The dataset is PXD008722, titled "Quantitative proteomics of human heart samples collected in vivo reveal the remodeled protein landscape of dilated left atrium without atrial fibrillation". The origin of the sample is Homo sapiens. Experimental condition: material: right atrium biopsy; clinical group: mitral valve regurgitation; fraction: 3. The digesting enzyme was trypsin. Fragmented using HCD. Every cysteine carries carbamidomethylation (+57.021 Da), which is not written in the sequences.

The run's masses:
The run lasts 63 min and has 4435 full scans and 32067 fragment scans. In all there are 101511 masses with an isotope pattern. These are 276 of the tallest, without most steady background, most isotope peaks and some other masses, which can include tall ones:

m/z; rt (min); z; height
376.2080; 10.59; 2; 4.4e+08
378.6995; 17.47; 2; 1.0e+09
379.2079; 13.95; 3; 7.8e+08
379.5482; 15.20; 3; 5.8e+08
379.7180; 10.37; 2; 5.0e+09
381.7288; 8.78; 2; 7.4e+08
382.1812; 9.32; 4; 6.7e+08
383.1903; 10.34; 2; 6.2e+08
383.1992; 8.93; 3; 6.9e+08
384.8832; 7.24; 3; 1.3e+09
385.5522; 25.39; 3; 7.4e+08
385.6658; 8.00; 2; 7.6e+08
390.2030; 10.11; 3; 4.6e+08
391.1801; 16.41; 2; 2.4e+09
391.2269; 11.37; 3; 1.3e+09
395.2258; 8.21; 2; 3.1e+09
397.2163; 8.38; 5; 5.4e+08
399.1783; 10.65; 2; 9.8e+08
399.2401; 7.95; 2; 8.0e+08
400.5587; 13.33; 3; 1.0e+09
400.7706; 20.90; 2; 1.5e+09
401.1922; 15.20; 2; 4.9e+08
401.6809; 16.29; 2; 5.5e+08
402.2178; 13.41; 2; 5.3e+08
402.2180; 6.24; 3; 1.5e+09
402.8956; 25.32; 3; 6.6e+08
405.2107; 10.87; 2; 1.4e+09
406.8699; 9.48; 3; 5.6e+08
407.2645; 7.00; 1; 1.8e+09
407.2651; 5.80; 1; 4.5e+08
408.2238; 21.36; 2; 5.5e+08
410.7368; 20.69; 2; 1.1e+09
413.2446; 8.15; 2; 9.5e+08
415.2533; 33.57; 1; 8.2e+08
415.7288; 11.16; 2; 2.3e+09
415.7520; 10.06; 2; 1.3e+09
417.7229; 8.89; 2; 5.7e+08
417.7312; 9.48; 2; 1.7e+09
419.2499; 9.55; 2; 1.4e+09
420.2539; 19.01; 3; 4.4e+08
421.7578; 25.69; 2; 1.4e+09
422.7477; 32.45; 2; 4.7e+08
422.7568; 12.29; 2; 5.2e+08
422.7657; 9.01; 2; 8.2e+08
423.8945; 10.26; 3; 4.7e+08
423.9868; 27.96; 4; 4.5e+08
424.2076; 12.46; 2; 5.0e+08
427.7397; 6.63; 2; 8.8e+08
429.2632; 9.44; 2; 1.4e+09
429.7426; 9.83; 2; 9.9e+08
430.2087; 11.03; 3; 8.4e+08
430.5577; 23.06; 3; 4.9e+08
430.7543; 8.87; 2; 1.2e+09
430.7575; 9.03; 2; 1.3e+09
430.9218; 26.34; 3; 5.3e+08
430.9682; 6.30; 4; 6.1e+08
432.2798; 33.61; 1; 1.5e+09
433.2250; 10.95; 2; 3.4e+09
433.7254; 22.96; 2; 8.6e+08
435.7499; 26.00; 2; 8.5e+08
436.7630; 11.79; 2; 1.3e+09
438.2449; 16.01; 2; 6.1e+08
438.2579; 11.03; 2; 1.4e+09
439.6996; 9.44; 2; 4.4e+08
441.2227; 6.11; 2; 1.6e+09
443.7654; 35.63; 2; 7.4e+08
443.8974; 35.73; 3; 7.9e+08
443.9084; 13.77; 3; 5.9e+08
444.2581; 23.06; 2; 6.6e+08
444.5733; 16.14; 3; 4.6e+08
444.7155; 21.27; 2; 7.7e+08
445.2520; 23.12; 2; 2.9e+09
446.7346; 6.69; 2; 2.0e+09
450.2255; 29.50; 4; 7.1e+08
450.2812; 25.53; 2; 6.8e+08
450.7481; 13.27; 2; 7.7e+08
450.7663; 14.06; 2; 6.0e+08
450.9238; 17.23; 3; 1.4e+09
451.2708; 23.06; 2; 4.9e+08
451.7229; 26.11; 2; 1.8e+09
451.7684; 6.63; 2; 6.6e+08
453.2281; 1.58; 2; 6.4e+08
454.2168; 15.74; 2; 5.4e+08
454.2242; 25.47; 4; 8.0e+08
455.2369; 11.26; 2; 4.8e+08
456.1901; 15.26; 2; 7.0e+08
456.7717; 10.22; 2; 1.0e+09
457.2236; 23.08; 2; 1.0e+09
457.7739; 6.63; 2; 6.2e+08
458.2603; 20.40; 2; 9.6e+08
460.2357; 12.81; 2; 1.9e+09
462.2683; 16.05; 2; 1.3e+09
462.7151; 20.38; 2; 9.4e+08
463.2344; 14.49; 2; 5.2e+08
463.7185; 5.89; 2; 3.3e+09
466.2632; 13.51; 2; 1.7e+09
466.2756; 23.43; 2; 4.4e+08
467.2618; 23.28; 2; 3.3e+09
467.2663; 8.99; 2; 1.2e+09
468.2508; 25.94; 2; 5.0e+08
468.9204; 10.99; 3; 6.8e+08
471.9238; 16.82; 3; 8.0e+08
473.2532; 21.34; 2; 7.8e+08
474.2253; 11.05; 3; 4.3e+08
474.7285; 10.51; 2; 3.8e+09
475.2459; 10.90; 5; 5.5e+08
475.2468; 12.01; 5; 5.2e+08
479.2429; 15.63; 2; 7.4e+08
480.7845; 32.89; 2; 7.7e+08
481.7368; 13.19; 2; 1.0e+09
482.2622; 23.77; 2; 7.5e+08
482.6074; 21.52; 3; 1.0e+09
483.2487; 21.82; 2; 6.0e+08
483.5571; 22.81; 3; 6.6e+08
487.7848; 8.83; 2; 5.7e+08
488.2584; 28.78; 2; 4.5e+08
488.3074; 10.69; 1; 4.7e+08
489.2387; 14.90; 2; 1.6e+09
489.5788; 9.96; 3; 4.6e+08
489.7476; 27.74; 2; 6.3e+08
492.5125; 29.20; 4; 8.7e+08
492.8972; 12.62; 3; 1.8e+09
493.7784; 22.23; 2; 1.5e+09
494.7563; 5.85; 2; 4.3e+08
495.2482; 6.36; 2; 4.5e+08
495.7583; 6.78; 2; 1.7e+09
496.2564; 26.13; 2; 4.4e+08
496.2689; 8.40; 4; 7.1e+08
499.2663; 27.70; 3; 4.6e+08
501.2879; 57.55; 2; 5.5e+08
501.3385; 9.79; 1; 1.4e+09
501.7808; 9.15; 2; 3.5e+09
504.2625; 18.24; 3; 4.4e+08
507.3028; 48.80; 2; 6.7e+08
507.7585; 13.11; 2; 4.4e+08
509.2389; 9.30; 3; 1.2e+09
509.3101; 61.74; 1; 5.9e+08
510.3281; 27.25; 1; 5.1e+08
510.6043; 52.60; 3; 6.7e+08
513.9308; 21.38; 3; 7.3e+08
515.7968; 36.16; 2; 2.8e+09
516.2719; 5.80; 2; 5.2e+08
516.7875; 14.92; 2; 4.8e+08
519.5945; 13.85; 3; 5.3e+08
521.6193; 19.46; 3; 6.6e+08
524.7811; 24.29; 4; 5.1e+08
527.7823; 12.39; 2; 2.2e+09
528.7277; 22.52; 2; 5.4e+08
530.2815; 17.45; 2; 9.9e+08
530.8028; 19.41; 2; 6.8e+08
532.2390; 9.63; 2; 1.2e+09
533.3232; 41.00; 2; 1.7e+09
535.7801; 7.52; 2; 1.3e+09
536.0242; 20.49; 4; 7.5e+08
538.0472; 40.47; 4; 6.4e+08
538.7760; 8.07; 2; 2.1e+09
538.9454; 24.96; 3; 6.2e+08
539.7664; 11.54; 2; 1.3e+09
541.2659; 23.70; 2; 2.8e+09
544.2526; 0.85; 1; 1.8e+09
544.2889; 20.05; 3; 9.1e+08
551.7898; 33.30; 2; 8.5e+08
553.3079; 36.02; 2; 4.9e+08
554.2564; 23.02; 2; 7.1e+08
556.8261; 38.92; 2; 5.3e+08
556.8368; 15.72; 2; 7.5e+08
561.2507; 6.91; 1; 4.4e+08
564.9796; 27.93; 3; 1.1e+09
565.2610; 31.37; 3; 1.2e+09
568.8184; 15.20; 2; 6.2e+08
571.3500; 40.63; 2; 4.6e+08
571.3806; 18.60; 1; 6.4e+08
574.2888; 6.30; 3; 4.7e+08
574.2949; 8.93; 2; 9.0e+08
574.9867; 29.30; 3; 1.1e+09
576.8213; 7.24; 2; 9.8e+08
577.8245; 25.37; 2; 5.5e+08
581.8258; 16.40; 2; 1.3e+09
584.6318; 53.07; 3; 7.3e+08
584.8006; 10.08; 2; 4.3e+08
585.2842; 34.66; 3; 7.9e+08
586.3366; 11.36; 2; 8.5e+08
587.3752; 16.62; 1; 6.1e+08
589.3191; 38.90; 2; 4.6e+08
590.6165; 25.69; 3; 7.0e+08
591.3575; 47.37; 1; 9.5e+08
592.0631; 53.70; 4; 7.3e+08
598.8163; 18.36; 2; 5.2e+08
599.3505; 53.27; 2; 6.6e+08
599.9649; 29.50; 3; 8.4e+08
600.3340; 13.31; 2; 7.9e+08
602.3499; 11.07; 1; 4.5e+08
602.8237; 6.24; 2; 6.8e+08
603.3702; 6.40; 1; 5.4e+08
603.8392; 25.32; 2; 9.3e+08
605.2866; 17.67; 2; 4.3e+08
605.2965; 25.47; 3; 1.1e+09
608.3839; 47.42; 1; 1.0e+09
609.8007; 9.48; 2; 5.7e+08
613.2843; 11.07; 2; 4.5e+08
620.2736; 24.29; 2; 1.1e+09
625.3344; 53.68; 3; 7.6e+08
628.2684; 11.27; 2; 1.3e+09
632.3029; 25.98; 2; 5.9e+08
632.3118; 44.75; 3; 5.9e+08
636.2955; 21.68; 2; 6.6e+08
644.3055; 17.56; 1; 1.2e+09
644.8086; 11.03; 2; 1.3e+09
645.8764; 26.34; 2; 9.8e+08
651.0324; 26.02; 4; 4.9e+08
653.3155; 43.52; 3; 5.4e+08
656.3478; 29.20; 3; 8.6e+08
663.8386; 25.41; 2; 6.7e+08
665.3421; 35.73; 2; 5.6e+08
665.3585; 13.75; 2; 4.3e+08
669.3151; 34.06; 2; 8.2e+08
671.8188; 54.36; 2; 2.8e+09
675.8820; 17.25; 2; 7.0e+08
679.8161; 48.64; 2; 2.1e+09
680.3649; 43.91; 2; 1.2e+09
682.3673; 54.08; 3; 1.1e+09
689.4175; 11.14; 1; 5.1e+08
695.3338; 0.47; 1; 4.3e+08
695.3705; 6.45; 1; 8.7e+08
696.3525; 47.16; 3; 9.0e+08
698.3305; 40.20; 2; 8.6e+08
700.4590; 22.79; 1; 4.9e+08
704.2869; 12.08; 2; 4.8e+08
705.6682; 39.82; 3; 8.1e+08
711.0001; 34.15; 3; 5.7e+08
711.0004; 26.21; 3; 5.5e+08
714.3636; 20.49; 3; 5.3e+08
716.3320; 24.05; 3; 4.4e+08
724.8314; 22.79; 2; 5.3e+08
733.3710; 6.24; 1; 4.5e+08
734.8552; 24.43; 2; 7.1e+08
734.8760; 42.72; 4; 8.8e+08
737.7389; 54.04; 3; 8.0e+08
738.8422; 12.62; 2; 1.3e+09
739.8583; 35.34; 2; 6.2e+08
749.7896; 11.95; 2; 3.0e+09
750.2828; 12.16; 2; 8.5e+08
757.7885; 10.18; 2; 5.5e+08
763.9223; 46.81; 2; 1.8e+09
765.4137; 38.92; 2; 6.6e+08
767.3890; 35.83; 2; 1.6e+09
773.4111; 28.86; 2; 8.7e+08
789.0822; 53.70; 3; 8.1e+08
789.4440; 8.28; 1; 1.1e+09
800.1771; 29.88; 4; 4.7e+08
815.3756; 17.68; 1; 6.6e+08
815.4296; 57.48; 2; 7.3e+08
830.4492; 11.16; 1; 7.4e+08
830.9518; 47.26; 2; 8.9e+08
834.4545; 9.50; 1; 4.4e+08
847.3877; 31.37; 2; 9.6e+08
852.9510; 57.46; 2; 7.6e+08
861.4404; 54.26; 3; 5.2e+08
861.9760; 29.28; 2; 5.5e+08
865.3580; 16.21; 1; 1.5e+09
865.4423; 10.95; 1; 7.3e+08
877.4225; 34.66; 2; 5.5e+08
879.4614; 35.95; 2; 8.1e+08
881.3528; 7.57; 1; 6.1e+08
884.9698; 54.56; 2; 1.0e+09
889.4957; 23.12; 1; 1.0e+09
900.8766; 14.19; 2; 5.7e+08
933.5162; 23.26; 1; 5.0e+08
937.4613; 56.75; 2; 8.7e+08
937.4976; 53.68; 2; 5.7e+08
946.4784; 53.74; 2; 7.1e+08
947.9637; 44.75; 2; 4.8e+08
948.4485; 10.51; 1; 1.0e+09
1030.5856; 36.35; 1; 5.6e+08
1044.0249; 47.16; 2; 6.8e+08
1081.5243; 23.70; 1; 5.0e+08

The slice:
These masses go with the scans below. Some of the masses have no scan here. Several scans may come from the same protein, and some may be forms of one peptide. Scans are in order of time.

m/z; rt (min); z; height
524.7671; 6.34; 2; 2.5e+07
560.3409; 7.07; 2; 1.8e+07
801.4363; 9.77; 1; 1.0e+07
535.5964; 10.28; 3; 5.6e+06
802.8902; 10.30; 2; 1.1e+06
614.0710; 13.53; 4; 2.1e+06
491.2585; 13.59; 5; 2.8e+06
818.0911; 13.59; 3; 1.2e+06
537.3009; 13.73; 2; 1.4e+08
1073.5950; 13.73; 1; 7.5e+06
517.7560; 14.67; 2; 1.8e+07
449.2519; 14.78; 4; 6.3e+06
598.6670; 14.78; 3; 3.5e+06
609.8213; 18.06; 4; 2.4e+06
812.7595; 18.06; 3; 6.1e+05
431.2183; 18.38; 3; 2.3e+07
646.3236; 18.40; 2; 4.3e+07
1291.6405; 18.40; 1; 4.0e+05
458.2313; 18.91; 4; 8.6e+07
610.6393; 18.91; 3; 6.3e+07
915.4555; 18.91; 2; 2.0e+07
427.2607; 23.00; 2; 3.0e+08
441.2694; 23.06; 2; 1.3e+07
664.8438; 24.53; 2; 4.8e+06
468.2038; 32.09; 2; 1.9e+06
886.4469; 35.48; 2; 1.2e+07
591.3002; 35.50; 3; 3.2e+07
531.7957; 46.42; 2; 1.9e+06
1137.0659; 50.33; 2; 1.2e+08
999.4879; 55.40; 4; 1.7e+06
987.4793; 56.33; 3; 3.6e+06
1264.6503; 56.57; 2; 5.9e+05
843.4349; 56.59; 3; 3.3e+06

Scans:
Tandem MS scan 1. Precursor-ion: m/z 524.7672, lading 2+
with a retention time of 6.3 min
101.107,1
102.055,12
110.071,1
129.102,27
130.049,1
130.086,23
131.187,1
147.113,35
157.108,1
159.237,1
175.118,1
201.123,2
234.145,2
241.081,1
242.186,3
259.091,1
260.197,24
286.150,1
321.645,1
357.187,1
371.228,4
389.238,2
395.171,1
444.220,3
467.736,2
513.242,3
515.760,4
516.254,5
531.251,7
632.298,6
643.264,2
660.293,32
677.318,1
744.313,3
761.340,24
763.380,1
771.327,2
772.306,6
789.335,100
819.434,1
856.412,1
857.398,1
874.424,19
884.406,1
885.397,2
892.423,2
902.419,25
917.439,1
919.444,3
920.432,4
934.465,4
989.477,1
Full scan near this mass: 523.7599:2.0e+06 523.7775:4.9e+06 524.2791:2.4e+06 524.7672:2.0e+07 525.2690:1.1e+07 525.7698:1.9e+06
Proposed peptide: REASSEELK
How sure: 0.99
Matched peaks: 101.11: immonium K; 102.06: immonium E; 129.10: y1-H2O; 130.09: y1-NH3; 147.11: y1; 241.08: int(EE-H2O); 242.19: y2-H2O; 259.09: int(EE); 260.20: y2; 286.15: b2; 321.65: b6-H2O++; 357.19: b3; 371.23: y3-H2O; 389.24: y3; 395.17: b7++; 444.22: b4; 513.24: b5-H2O; 515.76: p-H2O++; 516.25: p-NH3++; 531.25: b5; 632.30: a6; 643.26: b6-NH3; 660.29: b6; 761.34: a7; 763.38: y7; 771.33: b7-H2O; 772.31: b7-NH3; 789.34: b7; 874.42: a8; 884.41: b8-H2O; 885.40: b8-NH3; 892.42: y8; 902.42: b8

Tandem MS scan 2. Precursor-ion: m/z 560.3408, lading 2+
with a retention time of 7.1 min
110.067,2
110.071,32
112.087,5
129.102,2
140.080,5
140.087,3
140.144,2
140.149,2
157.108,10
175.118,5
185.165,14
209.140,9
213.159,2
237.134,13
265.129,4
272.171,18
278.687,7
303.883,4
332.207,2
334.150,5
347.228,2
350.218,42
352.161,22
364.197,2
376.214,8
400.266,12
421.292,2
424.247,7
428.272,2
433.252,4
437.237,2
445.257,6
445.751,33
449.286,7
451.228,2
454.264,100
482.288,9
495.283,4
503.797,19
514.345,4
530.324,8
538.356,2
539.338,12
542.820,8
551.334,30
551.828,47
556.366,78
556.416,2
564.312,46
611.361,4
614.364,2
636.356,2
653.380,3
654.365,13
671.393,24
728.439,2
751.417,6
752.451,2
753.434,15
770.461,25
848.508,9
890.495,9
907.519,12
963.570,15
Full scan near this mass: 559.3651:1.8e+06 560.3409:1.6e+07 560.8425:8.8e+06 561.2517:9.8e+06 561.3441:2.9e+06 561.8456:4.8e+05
Proposed peptide: LVHVDKRPR
How sure: 0.99
Matched peaks: 110.07: immonium H; 112.09: immonium R-NH3; 157.11: y1-H2O; 175.12: y1; 185.17: a2; 209.14: int(VH-CO); 213.16: b2; 237.13: int(VH); 272.17: y2; 278.69: y4++; 332.21: b3-H2O; 350.22: b3; 352.16: int(HVD); 421.29: a4; 428.27: y3; 445.26: y7-H2O++; 445.75: y7-NH3++; 449.29: b4; 451.23: int(VHVD); 454.26: y7++; 495.28: y8-NH3++; 503.80: y8++; 538.36: y4-H2O; 539.34: y4-NH3; 551.33: p-H2O++; 551.83: p-NH3++; 556.37: y4; 564.31: b5; 653.38: y5-H2O; 654.37: y5-NH3; 671.39: y5; 752.45: y6-H2O; 753.43: y6-NH3; 770.46: y6; 848.51: b7; 890.50: y7-NH3; 907.52: y7

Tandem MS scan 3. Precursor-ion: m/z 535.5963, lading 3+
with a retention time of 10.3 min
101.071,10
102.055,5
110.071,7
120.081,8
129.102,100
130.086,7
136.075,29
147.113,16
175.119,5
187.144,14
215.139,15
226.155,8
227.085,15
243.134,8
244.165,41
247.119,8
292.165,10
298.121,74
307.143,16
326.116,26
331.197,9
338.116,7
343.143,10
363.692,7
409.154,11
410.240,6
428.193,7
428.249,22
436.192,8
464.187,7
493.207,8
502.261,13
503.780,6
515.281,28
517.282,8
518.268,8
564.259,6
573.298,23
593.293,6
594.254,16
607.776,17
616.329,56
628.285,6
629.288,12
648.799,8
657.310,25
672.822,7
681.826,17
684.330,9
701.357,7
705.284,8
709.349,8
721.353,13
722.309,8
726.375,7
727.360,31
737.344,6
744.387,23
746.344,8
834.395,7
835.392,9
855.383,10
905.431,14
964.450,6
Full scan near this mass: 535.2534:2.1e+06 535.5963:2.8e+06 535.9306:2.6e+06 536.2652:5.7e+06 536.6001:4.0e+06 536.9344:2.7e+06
Proposed peptide: YKVSYNKQTGECK
How sure: 0.99
Matched peaks: 101.07: immonium Q; 102.06: immonium E; 129.10: y1-H2O; 130.09: y1-NH3; 136.08: immonium Y; 147.11: y1; 292.17: b2; 307.14: y2; 493.21: y4; 564.26: y9++; 594.25: y5; 607.78: y10++; 648.80: y11-NH3++; 657.31: y11++; 705.28: y6-NH3; 721.35: y12++; 722.31: y6; 964.45: y8

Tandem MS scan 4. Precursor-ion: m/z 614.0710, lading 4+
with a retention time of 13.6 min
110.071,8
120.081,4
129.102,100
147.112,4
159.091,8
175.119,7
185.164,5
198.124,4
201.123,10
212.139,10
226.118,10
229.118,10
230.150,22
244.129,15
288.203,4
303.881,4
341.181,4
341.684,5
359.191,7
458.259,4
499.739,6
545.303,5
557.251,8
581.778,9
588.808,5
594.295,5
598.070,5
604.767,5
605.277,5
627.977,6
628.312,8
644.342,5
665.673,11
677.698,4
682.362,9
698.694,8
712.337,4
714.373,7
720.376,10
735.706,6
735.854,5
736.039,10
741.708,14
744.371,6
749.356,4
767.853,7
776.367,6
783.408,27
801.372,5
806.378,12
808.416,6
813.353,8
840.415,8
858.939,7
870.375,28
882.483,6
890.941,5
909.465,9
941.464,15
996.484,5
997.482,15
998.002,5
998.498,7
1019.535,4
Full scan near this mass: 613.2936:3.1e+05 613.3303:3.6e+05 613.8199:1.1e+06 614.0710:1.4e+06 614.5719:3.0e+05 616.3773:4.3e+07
Proposed peptide: TKEVITTKQEQM(+15.99)HVTHEQIR at M+1
How sure: 0.98
Matched peaks: 110.07: immonium H; 175.12: y1; 212.14: b2-H2O; 230.15: b2; 288.20: y2; 341.18: b3-H2O; 341.68: y5++; 359.19: b3; 458.26: b4; 545.30: y4; 594.30: y14+++; 627.98: y15+++; 628.31: y15+++ isotope; 665.67: y16+++; 682.36: y5; 698.69: y17+++; 712.34: y11++; 741.71: y18+++; 744.37: y12-CH4SO++; 767.85: y12-NH3++; 776.37: y12++; 783.41: y6; 808.42: y13-CH4SO++; 840.42: y13++; 858.94: y14-CH4SO++; 882.48: y7; 890.94: y14++; 909.47: y15-CH4SO++; 941.46: y15++; 998.00: y16++; 998.50: y16++ isotope; 1019.54: y8

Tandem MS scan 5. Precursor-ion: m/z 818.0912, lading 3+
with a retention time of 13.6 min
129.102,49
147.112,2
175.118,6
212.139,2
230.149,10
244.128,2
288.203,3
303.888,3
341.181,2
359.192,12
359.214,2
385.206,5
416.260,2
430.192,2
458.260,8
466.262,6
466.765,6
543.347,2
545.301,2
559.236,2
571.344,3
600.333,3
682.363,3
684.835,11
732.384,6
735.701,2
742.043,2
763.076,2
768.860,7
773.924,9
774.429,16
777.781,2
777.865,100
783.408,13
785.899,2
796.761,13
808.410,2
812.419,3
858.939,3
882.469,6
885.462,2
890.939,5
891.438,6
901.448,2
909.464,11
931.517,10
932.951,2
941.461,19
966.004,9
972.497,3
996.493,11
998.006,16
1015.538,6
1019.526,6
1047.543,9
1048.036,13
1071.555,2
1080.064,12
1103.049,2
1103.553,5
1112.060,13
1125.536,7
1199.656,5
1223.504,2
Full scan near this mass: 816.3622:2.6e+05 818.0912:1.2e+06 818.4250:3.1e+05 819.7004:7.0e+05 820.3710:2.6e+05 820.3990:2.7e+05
Proposed peptide: TKEVITTKQEQM(+15.99)HVTHEQIR
How sure: 0.99
Matched peaks: 175.12: y1; 212.14: b2-H2O; 230.15: b2; 288.20: y2; 341.18: b3-H2O; 359.19: b3; 416.26: y3; 458.26: b4; 543.35: a5; 545.30: y4; 571.34: b5; 682.36: y5; 783.41: y6; 785.90: b13++; 796.76: p-CH4SO+++; 812.42: p-NH3+++; 858.94: y14-CH4SO++; 882.47: y7; 890.94: y14++; 891.44: y14++ isotope; 909.46: y15-CH4SO++; 932.95: y15-NH3++; 941.46: y15++; 966.00: y16-CH4SO++; 998.01: y16++; 1015.54: y17-CH4SO++; 1019.53: y8; 1047.54: y17++; 1048.04: y17++ isotope; 1080.06: y18-CH4SO++; 1103.05: y18-H2O++; 1103.55: y18-NH3++; 1112.06: y18++

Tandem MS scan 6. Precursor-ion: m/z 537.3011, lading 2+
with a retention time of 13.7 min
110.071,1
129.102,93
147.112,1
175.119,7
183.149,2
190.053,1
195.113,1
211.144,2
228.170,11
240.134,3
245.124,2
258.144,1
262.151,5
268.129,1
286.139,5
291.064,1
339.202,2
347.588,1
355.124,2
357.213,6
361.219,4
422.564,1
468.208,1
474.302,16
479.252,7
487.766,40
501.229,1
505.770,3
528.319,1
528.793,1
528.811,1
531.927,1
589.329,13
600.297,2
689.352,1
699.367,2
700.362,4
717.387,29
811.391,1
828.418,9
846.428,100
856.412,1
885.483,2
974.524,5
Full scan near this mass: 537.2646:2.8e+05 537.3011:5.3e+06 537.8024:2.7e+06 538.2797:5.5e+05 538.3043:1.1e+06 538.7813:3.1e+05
Proposed peptide: VKEQDLVSR
How sure: 0.99
Matched peaks: 175.12: y1; 211.14: b2-NH3; 228.17: b2; 240.13: int(KE-H2O); 245.12: y2-NH3; 258.14: int(KE); 262.15: y2; 339.20: b3-H2O; 357.21: b3; 361.22: y3; 474.30: y4; 479.25: y8-NH3++; 487.77: y8++; 501.23: int(KEQD); 589.33: y5; 600.30: b5; 700.36: y6-NH3; 717.39: y6; 828.42: y7-H2O; 846.43: y7; 974.52: y8

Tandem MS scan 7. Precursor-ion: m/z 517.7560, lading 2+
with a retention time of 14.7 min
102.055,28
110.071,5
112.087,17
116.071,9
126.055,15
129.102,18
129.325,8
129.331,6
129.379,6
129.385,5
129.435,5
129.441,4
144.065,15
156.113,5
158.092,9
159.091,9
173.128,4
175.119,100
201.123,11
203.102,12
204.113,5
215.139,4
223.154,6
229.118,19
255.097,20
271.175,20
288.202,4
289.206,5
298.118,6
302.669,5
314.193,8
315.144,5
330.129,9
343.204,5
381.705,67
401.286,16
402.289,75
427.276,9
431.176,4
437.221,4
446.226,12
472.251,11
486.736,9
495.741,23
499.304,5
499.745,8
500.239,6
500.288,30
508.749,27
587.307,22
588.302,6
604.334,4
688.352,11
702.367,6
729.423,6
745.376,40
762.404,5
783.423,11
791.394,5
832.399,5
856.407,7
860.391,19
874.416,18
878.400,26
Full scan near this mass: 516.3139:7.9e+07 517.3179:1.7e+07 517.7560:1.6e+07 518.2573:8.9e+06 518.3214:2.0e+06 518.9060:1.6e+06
Proposed peptide: (+42.01)-TEGTCLRR
How sure: 0.99
Matched peaks: 102.06: immonium E; 112.09: immonium R-NH3; 116.07: a1; 144.07: b1; 158.09: y1-NH3; 175.12: y1; 255.10: b2-H2O; 302.67: y4++; 314.19: y2-NH3; 330.13: b3; 381.71: y6++; 427.28: y3-NH3; 431.18: b4; 437.22: y7-H2O++; 446.23: y7++; 508.75: p-H2O++; 587.31: y4-NH3; 604.33: y4; 688.35: y5-NH3; 745.38: y6-NH3; 762.40: y6; 832.40: a7; 860.39: b7; 874.42: y7-NH3

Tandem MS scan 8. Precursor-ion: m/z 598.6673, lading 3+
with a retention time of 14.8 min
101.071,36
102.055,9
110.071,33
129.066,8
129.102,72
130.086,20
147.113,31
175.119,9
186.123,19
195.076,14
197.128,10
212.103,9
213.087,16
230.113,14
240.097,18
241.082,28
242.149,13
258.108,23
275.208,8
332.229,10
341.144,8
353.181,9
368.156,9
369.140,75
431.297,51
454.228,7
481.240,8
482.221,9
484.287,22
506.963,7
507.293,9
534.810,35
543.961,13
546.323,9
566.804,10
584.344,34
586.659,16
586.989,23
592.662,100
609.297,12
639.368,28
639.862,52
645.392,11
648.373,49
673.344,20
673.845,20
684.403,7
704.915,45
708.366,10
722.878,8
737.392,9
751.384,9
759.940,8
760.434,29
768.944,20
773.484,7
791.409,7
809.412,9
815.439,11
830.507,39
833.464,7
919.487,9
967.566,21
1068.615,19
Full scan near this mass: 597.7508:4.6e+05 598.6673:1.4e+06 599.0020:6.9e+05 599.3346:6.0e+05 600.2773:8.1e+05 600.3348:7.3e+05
Proposed peptide: QEQIQVTHGKVDVGKK
How sure: 0.99
Matched peaks: 101.07: a1; 102.06: immonium E; 110.07: immonium H; 129.10: y1-H2O; 130.09: y1-NH3; 147.11: y1; 186.12: int(GK); 230.11: a2; 240.10: b2-H2O; 241.08: b2-NH3; 242.15: int(QI); 258.11: b2; 275.21: y2; 332.23: y3; 368.16: b3-H2O; 369.14: b3-NH3; 431.30: y4; 481.24: b4-H2O; 482.22: b4-NH3; 484.29: y9++; 534.81: y10++; 546.32: y5; 584.34: y11++; 592.66: p-H2O+++; 609.30: b5-H2O; 639.37: y12-H2O++; 639.86: y12-NH3++; 645.39: y6; 648.37: y12++; 673.34: b12-H2O++; 673.85: b12-H2O++ isotope; 704.92: y13++; 708.37: b6-H2O; 722.88: b13-H2O++; 751.38: b14-H2O++; 759.94: y14-H2O++; 760.43: y14-NH3++; 768.94: y14++; 773.48: y7; 809.41: b7-H2O; 815.44: b15-H2O++; 830.51: y8; 833.46: y15++; 967.57: y9; 1068.62: y10

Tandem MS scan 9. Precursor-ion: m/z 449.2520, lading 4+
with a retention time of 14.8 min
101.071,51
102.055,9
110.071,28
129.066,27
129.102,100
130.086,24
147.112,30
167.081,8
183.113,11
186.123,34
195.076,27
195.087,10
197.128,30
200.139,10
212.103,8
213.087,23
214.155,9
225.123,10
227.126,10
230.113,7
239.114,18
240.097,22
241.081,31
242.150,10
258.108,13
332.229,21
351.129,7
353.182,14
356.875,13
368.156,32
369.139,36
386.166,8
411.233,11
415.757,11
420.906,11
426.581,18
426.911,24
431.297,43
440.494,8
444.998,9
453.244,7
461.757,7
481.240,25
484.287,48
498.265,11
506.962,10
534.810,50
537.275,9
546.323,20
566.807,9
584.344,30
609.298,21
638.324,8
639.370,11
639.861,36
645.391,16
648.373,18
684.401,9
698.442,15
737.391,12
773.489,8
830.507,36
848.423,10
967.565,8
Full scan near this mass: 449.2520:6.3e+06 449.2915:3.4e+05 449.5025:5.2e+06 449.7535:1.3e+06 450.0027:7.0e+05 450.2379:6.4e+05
Same neutral mass as scan 8, at another charge and at about the same time. Recurring here: that scan's y6, y7, y8, y9, y9++, y10++, y11++ and y12++.
Proposed peptide: QEQIQVTHGKVDVGKK
How sure: 0.99
Matched peaks: 101.07: a1; 102.06: immonium E; 110.07: immonium H; 129.10: y1-H2O; 130.09: y1-NH3; 147.11: y1; 186.12: int(GK); 195.09: int(HG); 214.16: int(QI-CO); 230.11: a2; 239.11: int(TH); 240.10: b2-H2O; 241.08: b2-NH3; 242.15: int(QI); 258.11: b2; 332.23: y3; 356.88: y10+++; 368.16: b3-H2O; 369.14: b3-NH3; 386.17: b3; 415.76: y8++; 431.30: y4; 445.00: p-NH3++++; 481.24: b4-H2O; 484.29: y9++; 534.81: y10++; 546.32: y5; 584.34: y11++; 609.30: b5-H2O; 639.37: y12-H2O++; 639.86: y12-NH3++; 645.39: y6; 648.37: y12++; 773.49: y7; 830.51: y8; 967.57: y9

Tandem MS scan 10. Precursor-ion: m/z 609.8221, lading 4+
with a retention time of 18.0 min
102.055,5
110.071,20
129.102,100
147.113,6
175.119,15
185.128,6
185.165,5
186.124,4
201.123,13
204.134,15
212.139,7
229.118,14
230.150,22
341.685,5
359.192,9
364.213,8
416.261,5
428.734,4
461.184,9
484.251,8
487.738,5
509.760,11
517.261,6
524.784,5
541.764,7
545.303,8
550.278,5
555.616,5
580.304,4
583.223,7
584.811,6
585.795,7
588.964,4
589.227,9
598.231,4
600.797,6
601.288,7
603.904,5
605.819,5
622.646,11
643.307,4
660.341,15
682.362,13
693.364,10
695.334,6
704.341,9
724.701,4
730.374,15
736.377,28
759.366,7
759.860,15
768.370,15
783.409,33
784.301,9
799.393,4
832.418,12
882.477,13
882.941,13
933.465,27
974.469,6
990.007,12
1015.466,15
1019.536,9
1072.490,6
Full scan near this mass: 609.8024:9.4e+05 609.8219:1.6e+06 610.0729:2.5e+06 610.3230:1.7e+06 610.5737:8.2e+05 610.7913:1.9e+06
Against scan 5, the neutral mass is about 15.99 Da lighter. Shared peaks include that scan's b3, y1, y3, y4, y5, y6, y7 and y8. Shifted by that mass, divided by the ion's charge: scan 5's y14++ to 882.94, y15++ to 933.47, y16++ to 990.01.
Proposed peptide: TKEVITTKQEQMHVTHEQIR
How sure: 0.99
Matched peaks: 102.06: immonium E; 110.07: immonium H; 175.12: y1; 201.12: int(VT); 212.14: b2-H2O; 229.12: int(EV); 230.15: b2; 341.69: y5++; 359.19: b3; 416.26: y3; 545.30: y4; 588.96: y14+++; 622.65: y15+++; 660.34: y16+++; 682.36: y5; 693.36: y17+++; 695.33: y11-H2O++; 704.34: y11++; 736.38: y18+++; 759.37: y12-H2O++; 759.86: y12-NH3++; 768.37: y12++; 783.41: y6; 832.42: y13++; 882.48: y7; 882.94: y14++; 933.47: y15++; 990.01: y16++; 1019.54: y8

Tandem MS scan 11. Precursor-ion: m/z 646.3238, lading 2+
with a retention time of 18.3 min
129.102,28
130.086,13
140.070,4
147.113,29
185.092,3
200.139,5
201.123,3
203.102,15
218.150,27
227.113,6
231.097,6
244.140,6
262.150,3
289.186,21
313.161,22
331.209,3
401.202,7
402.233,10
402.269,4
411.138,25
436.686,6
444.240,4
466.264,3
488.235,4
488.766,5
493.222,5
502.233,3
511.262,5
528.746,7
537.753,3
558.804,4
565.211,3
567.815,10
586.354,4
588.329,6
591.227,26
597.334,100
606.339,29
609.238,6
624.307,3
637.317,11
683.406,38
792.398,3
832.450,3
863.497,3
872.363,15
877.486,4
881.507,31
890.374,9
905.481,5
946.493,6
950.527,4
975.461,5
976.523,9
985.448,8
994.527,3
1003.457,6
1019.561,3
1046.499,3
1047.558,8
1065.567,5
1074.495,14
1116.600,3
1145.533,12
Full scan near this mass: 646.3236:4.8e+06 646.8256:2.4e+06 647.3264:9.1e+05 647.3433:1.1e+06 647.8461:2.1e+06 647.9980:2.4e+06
Proposed peptide: SRS(+79.97)PTPPSIAAK
How sure: 0.99
Matched peaks: 129.10: y1-H2O; 130.09: y1-NH3; 147.11: y1; 185.09: int(PS); 200.14: y2-H2O; 201.12: y2-NH3; 218.15: y2; 227.11: b2-NH3; 244.14: b2; 289.19: y3; 313.16: b3-H3PO4; 402.27: y4; 411.14: b3; 436.69: b8-H2O++; 466.26: int(PPSIA); 488.77: b10-H3PO4++; 502.23: b9++; 511.26: b5-H3PO4; 528.75: b10-H2O++; 537.75: b10++; 586.35: y6; 591.23: b5-H2O; 597.33: p-H3PO4++; 609.24: b5; 637.32: p-H2O++; 683.41: y7; 792.40: b8-H3PO4; 863.50: y9-H2O; 872.36: b8-H2O; 881.51: y9; 890.37: b8; 905.48: b9-H3PO4; 950.53: y10-H3PO4; 975.46: a9; 976.52: b10-H3PO4; 985.45: b9-H2O; 1003.46: b9; 1046.50: a10; 1047.56: b11-H3PO4; 1074.50: b10; 1145.53: b11

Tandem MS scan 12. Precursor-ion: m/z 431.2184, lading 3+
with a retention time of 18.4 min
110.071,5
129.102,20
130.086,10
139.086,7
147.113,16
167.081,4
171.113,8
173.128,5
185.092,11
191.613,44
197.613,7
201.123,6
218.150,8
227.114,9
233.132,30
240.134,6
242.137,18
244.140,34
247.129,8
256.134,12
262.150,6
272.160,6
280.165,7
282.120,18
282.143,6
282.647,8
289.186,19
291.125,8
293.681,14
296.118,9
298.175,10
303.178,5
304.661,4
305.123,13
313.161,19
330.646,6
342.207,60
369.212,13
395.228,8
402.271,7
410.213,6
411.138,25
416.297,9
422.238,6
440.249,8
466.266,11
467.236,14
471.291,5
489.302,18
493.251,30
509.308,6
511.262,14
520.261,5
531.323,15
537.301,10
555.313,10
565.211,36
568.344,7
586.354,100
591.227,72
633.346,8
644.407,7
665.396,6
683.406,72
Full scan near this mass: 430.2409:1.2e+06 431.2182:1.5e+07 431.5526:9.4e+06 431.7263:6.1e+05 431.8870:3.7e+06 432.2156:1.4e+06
The same neutral mass as scan 11, at another charge and at about the same time. Shared peaks include scan 11's b2, b3, y1, y2, y3, y4, y6 and y7.
Proposed peptide: SRS(+79.97)PTPPSIAAK
How sure: 0.98
Matched peaks: 129.10: y1-H2O; 130.09: y1-NH3; 147.11: y1; 167.08: int(PS-H2O); 185.09: int(PS); 201.12: y2-NH3; 218.15: y2; 227.11: b2-NH3; 244.14: b2; 256.13: b5-H3PO4++; 272.16: y3-NH3; 280.17: int(PSI-H2O); 282.14: int(PPS); 289.19: y3; 293.68: y6++; 296.12: b5-H2O++; 298.18: int(PSI); 304.66: b6-H3PO4++; 305.12: b5++; 313.16: b3-H3PO4; 342.21: y7++; 369.21: int(PSIA); 395.23: int(PPSI); 402.27: y4; 410.21: b4-H3PO4; 411.14: b3; 440.25: int(PSIAA); 466.27: int(PPSIA); 471.29: y5-H2O; 489.30: y5; 511.26: b5-H3PO4; 537.30: int(PPSIAA); 568.34: y6-H2O; 586.35: y6; 591.23: b5-H2O; 665.40: y7-H2O; 683.41: y7

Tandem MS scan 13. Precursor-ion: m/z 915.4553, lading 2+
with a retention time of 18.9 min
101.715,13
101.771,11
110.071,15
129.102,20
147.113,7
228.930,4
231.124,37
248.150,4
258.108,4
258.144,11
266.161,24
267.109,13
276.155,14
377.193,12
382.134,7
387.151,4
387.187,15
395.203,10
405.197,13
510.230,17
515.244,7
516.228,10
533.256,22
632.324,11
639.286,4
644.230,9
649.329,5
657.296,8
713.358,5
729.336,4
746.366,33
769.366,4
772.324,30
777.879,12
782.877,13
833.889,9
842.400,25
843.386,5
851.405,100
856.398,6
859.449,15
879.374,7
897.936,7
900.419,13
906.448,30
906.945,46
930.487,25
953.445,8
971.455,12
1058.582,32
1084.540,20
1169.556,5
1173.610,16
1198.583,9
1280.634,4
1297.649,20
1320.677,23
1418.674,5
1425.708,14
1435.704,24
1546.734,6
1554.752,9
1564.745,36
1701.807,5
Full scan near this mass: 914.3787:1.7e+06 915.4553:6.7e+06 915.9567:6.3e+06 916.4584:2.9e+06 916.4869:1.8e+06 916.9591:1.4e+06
Proposed peptide: KHEDFDKAINVQEEK
How sure: 0.99
Matched peaks: 110.07: immonium H; 129.10: y1-H2O; 147.11: y1; 248.15: b2-H2O; 258.11: int(QE); 258.14: y2-H2O; 266.16: b2; 267.11: int(HE); 276.16: y2; 377.19: b3-H2O; 382.13: int(HED); 387.15: int(QEE); 387.19: y3-H2O; 395.20: b3; 405.20: y3; 510.23: b4; 515.24: y4-H2O; 516.23: y4-NH3; 533.26: y4; 632.32: y5; 639.29: b5-H2O; 649.33: b11++; 657.30: b5; 713.36: b12++; 729.34: y6-NH3; 746.37: y6; 769.37: b13-NH3++; 772.32: b6; 777.88: b13++; 782.88: y13++; 833.89: b14-NH3++; 842.40: b14++; 851.41: y14++; 859.45: y7; 900.42: b7; 906.45: p-H2O++; 906.95: p-NH3++; 930.49: y8; 953.45: b8-H2O; 971.46: b8; 1058.58: y9; 1084.54: b9; 1173.61: y10; 1198.58: b10; 1280.63: b11-NH3; 1297.65: b11; 1320.68: y11; 1418.67: y12-NH3; 1425.71: b12; 1435.70: y12; 1546.73: y13-H2O; 1554.75: b13; 1564.75: y13; 1701.81: y14

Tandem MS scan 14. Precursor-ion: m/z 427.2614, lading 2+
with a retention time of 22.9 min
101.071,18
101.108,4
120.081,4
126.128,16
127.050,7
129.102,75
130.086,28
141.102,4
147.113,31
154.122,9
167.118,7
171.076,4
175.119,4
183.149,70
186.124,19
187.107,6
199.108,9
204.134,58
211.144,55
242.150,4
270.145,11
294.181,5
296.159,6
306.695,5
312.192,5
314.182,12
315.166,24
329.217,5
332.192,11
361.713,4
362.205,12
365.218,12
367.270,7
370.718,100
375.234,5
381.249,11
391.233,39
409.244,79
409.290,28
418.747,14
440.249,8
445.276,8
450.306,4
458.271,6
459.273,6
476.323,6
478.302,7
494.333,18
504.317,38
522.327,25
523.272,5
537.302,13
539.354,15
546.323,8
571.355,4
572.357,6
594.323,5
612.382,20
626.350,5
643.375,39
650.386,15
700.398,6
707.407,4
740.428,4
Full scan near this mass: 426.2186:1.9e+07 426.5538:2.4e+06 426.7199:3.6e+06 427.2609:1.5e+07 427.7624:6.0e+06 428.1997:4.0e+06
Proposed peptide: no reliable match

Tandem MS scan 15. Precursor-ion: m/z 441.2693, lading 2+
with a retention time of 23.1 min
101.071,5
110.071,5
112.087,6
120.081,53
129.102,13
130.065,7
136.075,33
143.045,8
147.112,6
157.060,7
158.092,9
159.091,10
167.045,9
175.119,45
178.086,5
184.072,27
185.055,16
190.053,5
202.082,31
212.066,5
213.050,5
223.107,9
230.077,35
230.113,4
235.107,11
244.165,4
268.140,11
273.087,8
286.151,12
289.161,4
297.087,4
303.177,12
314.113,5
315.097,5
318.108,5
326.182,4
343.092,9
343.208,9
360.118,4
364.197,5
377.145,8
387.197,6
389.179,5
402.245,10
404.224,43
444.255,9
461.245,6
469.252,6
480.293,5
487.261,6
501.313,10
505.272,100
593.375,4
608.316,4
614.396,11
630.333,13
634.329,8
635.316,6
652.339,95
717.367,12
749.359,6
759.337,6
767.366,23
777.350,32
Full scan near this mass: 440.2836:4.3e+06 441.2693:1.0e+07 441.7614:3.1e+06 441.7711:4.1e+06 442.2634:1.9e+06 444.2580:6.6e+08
Proposed peptide: (-17.03)-QRLVINR
How sure: 0.90
Matched peaks: 101.07: immonium Q; 112.09: immonium R-NH3; 158.09: y1-NH3; 175.12: y1; 268.14: b2; 289.16: y2; 364.20: b3-NH3; 402.25: y3; 480.29: b4; 501.31: y4; 593.38: b5; 614.40: y5

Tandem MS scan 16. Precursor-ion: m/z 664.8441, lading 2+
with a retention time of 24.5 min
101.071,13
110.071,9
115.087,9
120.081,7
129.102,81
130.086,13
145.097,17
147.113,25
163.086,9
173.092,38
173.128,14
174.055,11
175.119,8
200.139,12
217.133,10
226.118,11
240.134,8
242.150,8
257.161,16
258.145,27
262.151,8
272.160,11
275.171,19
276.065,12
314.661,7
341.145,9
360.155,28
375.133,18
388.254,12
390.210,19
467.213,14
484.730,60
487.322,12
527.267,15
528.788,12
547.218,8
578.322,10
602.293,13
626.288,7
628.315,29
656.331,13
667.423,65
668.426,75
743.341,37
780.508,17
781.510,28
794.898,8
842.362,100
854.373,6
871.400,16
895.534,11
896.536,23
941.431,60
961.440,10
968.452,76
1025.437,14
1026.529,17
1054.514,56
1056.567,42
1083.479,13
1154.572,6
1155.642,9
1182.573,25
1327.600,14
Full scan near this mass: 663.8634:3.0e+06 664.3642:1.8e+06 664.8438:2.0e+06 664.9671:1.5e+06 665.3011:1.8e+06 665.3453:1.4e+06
Proposed peptide: (-17.03)-QRESAATDVLQK
How sure: 0.90
Matched peaks: 101.07: immonium Q; 129.10: y1-H2O; 130.09: y1-NH3; 147.11: y1; 257.16: y2-H2O; 258.15: y2-NH3; 275.17: y2; 388.25: y3; 487.32: y4; 626.29: b6; 656.33: p-NH3++; 842.36: b8; 941.43: b9; 1054.51: b10; 1154.57: a11; 1182.57: b11
Likely also present: TAVCDIPPRGLK (2+), giving 173.09: b2; 272.16: b3; 547.22: b5; 667.42: y6; 780.51: y7; 895.53: y8

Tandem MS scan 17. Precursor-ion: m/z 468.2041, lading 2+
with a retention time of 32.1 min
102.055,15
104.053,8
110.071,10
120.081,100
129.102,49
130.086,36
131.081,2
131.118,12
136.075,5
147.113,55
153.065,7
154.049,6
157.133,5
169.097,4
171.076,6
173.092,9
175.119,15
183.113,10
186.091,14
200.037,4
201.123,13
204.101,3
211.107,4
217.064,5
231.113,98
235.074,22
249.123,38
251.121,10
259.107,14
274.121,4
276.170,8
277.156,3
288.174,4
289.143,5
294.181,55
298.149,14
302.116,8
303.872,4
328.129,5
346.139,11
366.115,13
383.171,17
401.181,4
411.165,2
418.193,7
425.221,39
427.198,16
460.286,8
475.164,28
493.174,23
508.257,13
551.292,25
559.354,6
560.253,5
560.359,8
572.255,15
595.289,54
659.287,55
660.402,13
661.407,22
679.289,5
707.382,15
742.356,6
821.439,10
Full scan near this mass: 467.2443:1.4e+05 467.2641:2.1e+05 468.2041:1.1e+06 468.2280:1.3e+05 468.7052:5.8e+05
Proposed peptide: EFSM(+15.99)MFK
How sure: 0.99
Matched peaks: 102.06: a1; 104.05: immonium M; 120.08: immonium F; 129.10: y1-H2O; 130.09: y1-NH3; 147.11: y1; 217.06: int(SM(+15.99)-H2O); 235.07: int(SM(+15.99)); 249.12: a2; 259.11: b2-H2O; 276.17: y2-H2O; 277.16: y2-NH3; 294.18: y2; 346.14: b3-H2O; 366.12: int(SM(+15.99)M); 425.22: y3; 493.17: b4-H2O; 508.26: y4-CH4SO; 572.26: y4; 595.29: y5-CH4SO; 659.29: y5; 742.36: y6-CH4SO

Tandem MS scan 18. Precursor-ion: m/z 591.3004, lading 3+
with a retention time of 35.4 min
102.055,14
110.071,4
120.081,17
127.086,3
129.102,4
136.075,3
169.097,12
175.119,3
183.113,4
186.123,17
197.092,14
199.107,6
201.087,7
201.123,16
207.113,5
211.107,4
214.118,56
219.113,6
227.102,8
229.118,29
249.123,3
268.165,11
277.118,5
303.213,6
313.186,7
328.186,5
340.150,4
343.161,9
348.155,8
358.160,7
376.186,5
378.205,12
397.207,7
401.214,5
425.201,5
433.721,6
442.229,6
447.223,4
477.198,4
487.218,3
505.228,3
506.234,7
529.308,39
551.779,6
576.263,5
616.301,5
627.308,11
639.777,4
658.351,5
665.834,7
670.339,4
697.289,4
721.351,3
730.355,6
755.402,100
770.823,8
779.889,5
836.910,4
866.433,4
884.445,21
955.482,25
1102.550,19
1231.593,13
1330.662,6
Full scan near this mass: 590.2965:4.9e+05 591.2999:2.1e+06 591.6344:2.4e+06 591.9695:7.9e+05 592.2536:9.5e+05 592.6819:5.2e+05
Proposed peptide: VNVEVEFAEPEPERK
How sure: 0.99
Matched peaks: 102.06: immonium E; 120.08: immonium F; 129.10: y1-H2O; 186.12: a2; 197.09: b2-NH3; 199.11: int(EP-CO); 201.09: int(AE); 201.12: int(VE-CO); 211.11: int(VE-H2O); 214.12: b2; 219.11: int(FA); 227.10: int(EP); 229.12: int(VE); 249.12: int(EF-CO); 277.12: int(EF); 303.21: y2; 313.19: b3; 328.19: int(VEV); 340.15: int(EVE-H2O); 343.16: int(NVE); 348.16: int(EFA); 358.16: int(EVE); 376.19: int(VEF); 378.21: y6++; 425.20: b4-NH3; 433.72: y7-H2O++; 442.23: b4; 447.22: int(VEFA); 477.20: int(EFAE); 505.23: int(EVEF); 529.31: y4; 551.78: y9++; 616.30: y10++; 658.35: y5; 665.83: y11++; 670.34: b6; 721.35: y12-H2O++; 730.36: y12++; 755.40: y6; 779.89: y13++; 836.91: y14++; 866.43: y7-H2O; 884.45: y7; 955.48: y8; 1102.55: y9; 1231.59: y10; 1330.66: y11

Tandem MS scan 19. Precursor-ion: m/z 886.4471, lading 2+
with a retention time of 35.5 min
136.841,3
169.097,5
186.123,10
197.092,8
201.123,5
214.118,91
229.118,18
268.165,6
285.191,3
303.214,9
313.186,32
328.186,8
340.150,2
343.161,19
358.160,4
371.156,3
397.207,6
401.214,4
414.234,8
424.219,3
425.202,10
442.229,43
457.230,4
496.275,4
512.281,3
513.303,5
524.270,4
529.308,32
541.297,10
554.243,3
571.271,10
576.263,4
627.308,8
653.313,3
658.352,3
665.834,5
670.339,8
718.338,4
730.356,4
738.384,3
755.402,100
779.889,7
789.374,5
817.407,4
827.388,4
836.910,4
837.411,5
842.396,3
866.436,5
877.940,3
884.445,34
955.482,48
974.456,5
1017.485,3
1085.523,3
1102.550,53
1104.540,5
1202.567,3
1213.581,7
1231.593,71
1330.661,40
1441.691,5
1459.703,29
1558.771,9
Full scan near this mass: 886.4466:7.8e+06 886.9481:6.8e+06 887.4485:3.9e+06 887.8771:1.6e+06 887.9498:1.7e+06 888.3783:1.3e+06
Same neutral mass as scan 18, in a different charge state and at about the same time. The peaks in common include that scan's y8, y9, y10, y11, y11++, y12++, y13++ and y14++.
Proposed peptide: VNVEVEFAEPEPERK
How sure: 0.99
Matched peaks: 186.12: a2; 197.09: b2-NH3; 201.12: int(VE-CO); 214.12: b2; 229.12: int(VE); 285.19: a3; 303.21: y2; 313.19: b3; 328.19: int(VEV); 340.15: int(EVE-H2O); 343.16: int(NVE); 358.16: int(EVE); 414.23: a4; 424.22: b4-H2O; 425.20: b4-NH3; 442.23: b4; 457.23: int(VEVE); 512.28: y4-NH3; 513.30: a5; 524.27: b5-NH3; 529.31: y4; 541.30: b5; 653.31: b6-NH3; 658.35: y5; 665.83: y11++; 670.34: b6; 730.36: y12++; 755.40: y6; 779.89: y13++; 817.41: b7; 836.91: y14++; 837.41: y14++ isotope; 866.44: y7-H2O; 884.45: y7; 955.48: y8; 1017.49: b9; 1085.52: y9-NH3; 1102.55: y9; 1213.58: y10-H2O; 1231.59: y10; 1330.66: y11; 1441.69: y12-H2O; 1459.70: y12; 1558.77: y13

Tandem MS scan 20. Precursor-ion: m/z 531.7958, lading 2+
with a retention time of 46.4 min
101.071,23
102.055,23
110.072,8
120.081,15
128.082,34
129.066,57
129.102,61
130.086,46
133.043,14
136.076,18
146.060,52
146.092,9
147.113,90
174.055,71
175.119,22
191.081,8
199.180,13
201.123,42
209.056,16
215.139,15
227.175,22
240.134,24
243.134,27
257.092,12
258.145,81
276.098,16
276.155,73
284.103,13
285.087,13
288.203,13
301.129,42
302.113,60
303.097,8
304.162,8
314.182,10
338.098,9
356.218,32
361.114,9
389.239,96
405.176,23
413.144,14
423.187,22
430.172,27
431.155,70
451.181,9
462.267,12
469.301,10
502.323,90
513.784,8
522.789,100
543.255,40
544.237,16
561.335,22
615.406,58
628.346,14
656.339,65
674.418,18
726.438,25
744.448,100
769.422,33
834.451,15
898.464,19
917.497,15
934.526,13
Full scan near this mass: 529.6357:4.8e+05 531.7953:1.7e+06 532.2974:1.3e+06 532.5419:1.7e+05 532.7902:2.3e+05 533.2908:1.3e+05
Proposed peptide: QW(+3.99)ELLLEK
How sure: 0.90
Matched peaks: 101.07: a1; 102.06: immonium E; 129.10: y1-H2O; 130.09: y1-NH3; 147.11: y1; 199.18: int(LL-CO); 215.14: int(EL-CO); 227.18: int(LL); 243.13: int(EL); 258.15: y2-H2O; 276.16: y2; 301.13: b2-H2O; 302.11: b2-NH3; 356.22: int(ELL); 389.24: y3; 430.17: b3-H2O; 431.16: b3-NH3; 469.30: int(ELLL); 502.32: y4; 522.79: p-H2O++; 543.26: b4-H2O; 544.24: b4-NH3; 615.41: y5; 656.34: b5-H2O; 726.44: y6-H2O; 744.45: y6; 769.42: b6-H2O; 898.46: b7-H2O; 917.50: y7-NH3; 934.53: y7

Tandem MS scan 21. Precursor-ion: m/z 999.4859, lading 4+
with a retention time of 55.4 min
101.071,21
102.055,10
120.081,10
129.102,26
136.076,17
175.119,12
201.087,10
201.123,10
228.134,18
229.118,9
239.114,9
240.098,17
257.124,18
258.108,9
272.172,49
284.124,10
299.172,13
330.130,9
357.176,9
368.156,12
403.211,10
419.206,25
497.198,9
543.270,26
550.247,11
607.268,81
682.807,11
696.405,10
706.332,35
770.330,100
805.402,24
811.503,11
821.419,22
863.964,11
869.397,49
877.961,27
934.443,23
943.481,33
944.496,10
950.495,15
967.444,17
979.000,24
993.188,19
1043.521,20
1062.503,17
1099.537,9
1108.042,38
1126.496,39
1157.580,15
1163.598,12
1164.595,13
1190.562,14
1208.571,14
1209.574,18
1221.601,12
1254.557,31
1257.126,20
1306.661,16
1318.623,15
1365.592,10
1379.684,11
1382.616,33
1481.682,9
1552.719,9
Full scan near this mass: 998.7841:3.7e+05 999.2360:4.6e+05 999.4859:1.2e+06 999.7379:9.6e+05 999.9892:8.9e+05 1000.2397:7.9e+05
Proposed peptide: LKDINKVAEDLESEGLMAEEVQAVQQQEVYGM(+15.99)MPR at M+1
How sure: 0.60
Also possible: LKDINKVAEDLESEGLMAEEVQAVQQQEVYGMM(+15.99)PR at M+1 (0.35)
The site of the modification is ambiguous.
Matched peaks, taking the likeliest candidate: 101.07: immonium Q; 102.06: immonium E; 136.08: immonium Y; 175.12: y1; 201.09: int(AE); 201.12: int(DI-CO); 228.13: int(IN); 229.12: int(DI); 240.10: int(QE-H2O); 257.12: int(QQ); 258.11: int(QE); 272.17: y2; 299.17: int(VQA); 330.13: int(AEE); 357.18: int(EVQ); 403.21: y3; 543.27: y5-CH4SO; 550.25: y4; 607.27: y5; 682.81: y11-H2O++; 706.33: y6-CH4SO; 770.33: y6; 805.40: y7-CH4SO; 811.50: b7; 821.42: b15++; 869.40: y7; 877.96: b16++; 934.44: y8-CH4SO; 943.48: b17++; 979.00: b18++; 1043.52: b19++; 1062.50: y9-CH4SO; 1099.54: b20-NH3++; 1108.04: b20++; 1126.50: y9; 1157.58: b21++; 1190.56: y10-CH4SO; 1221.60: b22++; 1254.56: y10; 1257.13: b23++; 1306.66: b24++; 1318.62: y11-CH4SO; 1365.59: y11-NH3; 1382.62: y11; 1481.68: y12; 1552.72: y13

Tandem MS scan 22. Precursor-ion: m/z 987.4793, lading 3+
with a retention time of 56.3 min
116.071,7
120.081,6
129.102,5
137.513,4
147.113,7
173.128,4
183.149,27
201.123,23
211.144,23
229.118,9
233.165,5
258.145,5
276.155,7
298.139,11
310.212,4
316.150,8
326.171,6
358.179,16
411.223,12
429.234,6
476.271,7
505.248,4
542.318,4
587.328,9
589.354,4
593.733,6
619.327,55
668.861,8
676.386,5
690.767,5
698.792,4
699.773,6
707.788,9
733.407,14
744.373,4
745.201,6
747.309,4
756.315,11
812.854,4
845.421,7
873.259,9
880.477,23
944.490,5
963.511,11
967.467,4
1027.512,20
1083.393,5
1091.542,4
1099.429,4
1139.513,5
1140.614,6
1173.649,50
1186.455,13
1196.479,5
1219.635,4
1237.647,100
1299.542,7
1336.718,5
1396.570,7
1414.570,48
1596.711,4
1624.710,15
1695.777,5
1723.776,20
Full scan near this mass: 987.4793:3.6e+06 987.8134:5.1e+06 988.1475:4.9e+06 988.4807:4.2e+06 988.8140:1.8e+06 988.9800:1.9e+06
Proposed peptide: DISILQCHGDCDPLVPLM(+15.99)FGSLTVEK
How sure: 0.99
Matched peaks: 120.08: immonium F; 129.10: y1-H2O; 147.11: y1; 183.15: int(PL-CO); 201.12: a2; 211.14: int(PL); 229.12: b2; 258.15: y2-H2O; 276.16: y2; 298.14: b3-H2O; 310.21: int(PLV); 316.15: b3; 326.17: int(DPL); 358.18: int(PLM(+15.99)); 411.22: b4-H2O; 429.23: b4; 476.27: y4; 505.25: int(PLM(+15.99)F); 542.32: b5; 587.33: y11-CH4SO++; 589.35: y5; 619.33: y11++; 668.86: y12++; 676.39: y6; 707.79: b12++; 733.41: y7; 747.31: b13-H2O++; 756.32: b13++; 812.85: b14++; 880.48: y8; 963.51: y9-CH4SO; 967.47: b8; 1027.51: y9; 1139.51: b10; 1173.65: y11-CH4SO; 1219.64: y11-H2O; 1237.65: y11; 1299.54: b11; 1336.72: y12; 1396.57: b12-H2O; 1414.57: b12; 1596.71: a14; 1624.71: b14; 1695.78: a15; 1723.78: b15

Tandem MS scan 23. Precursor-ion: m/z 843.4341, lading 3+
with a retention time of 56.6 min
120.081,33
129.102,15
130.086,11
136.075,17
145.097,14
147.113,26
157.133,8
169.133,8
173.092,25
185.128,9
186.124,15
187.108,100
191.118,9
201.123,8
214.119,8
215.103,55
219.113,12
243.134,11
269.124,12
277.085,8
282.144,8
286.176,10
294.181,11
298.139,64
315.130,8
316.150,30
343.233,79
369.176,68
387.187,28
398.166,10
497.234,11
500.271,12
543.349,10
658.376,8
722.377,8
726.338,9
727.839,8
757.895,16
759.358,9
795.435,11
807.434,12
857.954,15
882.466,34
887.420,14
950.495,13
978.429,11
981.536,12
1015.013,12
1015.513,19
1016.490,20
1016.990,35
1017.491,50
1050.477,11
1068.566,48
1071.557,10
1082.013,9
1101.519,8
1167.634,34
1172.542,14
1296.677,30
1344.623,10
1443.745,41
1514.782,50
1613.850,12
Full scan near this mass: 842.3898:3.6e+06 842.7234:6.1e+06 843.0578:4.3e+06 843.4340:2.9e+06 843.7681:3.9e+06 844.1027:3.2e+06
Proposed peptide: DVTALENATVAFEVSVSHDTVPVK
How sure: 0.99
Matched peaks: 120.08: immonium F; 129.10: y1-H2O; 130.09: y1-NH3; 145.10: int(TA-CO); 147.11: y1; 157.13: int(AL-CO); 173.09: int(TA); 185.13: int(AL); 187.11: a2; 191.12: int(AF-CO); 201.12: int(VT); 215.10: b2; 219.11: int(AF); 243.13: int(LE); 286.18: int(TAL); 298.14: b3-H2O; 315.13: int(ENA); 316.15: b3; 343.23: y3; 369.18: b4-H2O; 387.19: b4; 500.27: b5; 543.35: y5; 658.38: y6; 722.38: y13++; 757.90: y14++; 795.44: y7; 807.43: y15++; 857.95: y16++; 882.47: y8; 950.50: y18++; 981.54: y9; 1015.01: y19++; 1015.51: y19++ isotope; 1068.57: y10; 1071.56: y20++; 1167.63: y11; 1296.68: y12; 1344.62: b13-NH3; 1443.75: y13; 1514.78: y14; 1613.85: y15

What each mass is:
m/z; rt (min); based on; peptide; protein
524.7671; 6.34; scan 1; REASSEELK; DNAJC11
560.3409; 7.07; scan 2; LVHVDKRPR; TTN
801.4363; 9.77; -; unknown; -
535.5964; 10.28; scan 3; YKVSYNKQTGECK; TTN
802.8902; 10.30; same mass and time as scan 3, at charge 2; YKVSYNKQTGECK; TTN
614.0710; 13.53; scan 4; TKEVITTKQEQM(+15.99)HVTHEQIR at M+1; TTN
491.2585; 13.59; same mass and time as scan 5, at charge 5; TKEVITTKQEQM(+15.99)HVTHEQIR; TTN
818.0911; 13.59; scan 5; TKEVITTKQEQM(+15.99)HVTHEQIR; TTN
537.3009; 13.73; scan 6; VKEQDLVSR; TTN
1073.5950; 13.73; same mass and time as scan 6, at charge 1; VKEQDLVSR; TTN
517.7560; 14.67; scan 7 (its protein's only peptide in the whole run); (+42.01)-TEGTCLRR; LSS (rests on one peptide)
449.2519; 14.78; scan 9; QEQIQVTHGKVDVGKK; TTN
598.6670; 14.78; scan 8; QEQIQVTHGKVDVGKK; TTN
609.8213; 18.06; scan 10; TKEVITTKQEQMHVTHEQIR; TTN
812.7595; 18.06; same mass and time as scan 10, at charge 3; TKEVITTKQEQMHVTHEQIR; TTN
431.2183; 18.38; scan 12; SRS(+79.97)PTPPSIAAK; TTN
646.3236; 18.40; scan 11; SRS(+79.97)PTPPSIAAK; TTN
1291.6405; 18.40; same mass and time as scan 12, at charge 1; SRS(+79.97)PTPPSIAAK; TTN
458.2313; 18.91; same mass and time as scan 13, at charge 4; KHEDFDKAINVQEEK; SPTAN1
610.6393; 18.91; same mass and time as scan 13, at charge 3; KHEDFDKAINVQEEK; SPTAN1
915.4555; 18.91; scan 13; KHEDFDKAINVQEEK; SPTAN1
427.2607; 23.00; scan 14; unknown; -
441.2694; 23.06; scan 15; (-17.03)-QRLVINR; TTN
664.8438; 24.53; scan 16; (-17.03)-QRESAATDVLQK; DNAJC11
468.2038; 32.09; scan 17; EFSM(+15.99)MFK; SPTAN1
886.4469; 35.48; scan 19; VNVEVEFAEPEPERK; TTN
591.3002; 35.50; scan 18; VNVEVEFAEPEPERK; TTN
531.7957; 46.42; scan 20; QW(+3.99)ELLLEK; SPTAN1
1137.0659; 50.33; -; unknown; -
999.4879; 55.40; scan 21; LKDINKVAEDLESEGLMAEEVQAVQQQEVYGM(+15.99)MPR at M+1 (site uncertain); SPTAN1
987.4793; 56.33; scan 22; DISILQCHGDCDPLVPLM(+15.99)FGSLTVEK; LYPLA1
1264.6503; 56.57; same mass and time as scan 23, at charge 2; DVTALENATVAFEVSVSHDTVPVK; TTN
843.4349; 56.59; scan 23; DVTALENATVAFEVSVSHDTVPVK; TTN

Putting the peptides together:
- Scans 1 and 16: 2 peptides of DnaJ homolog subfamily C member 11 (DNAJC11, Q9NVH1). These scans cover residues 23-31 and 423-434 of its 559 residues.
- Scans 2, 3, 4, 5, 6, 8, 9, 10, 11, 12, 15, 18, 19 and 23: 9 peptides of Titin (TTN, Q8WZ42). These scans cover residues 263-274, 495-514, 620-628, 683-698, 802-810, 1128-1140, 1645-1659, 2500-2506 and 2803-2826 of its 34350 residues.
- Scans 13, 17, 20 and 21: 4 peptides of Spectrin alpha chain, non-erythrocytic 1 (SPTAN1, Q13813). These scans cover residues 130-137, 1147-1181, 1486-1500 and 2327-2333 of its 2472 residues.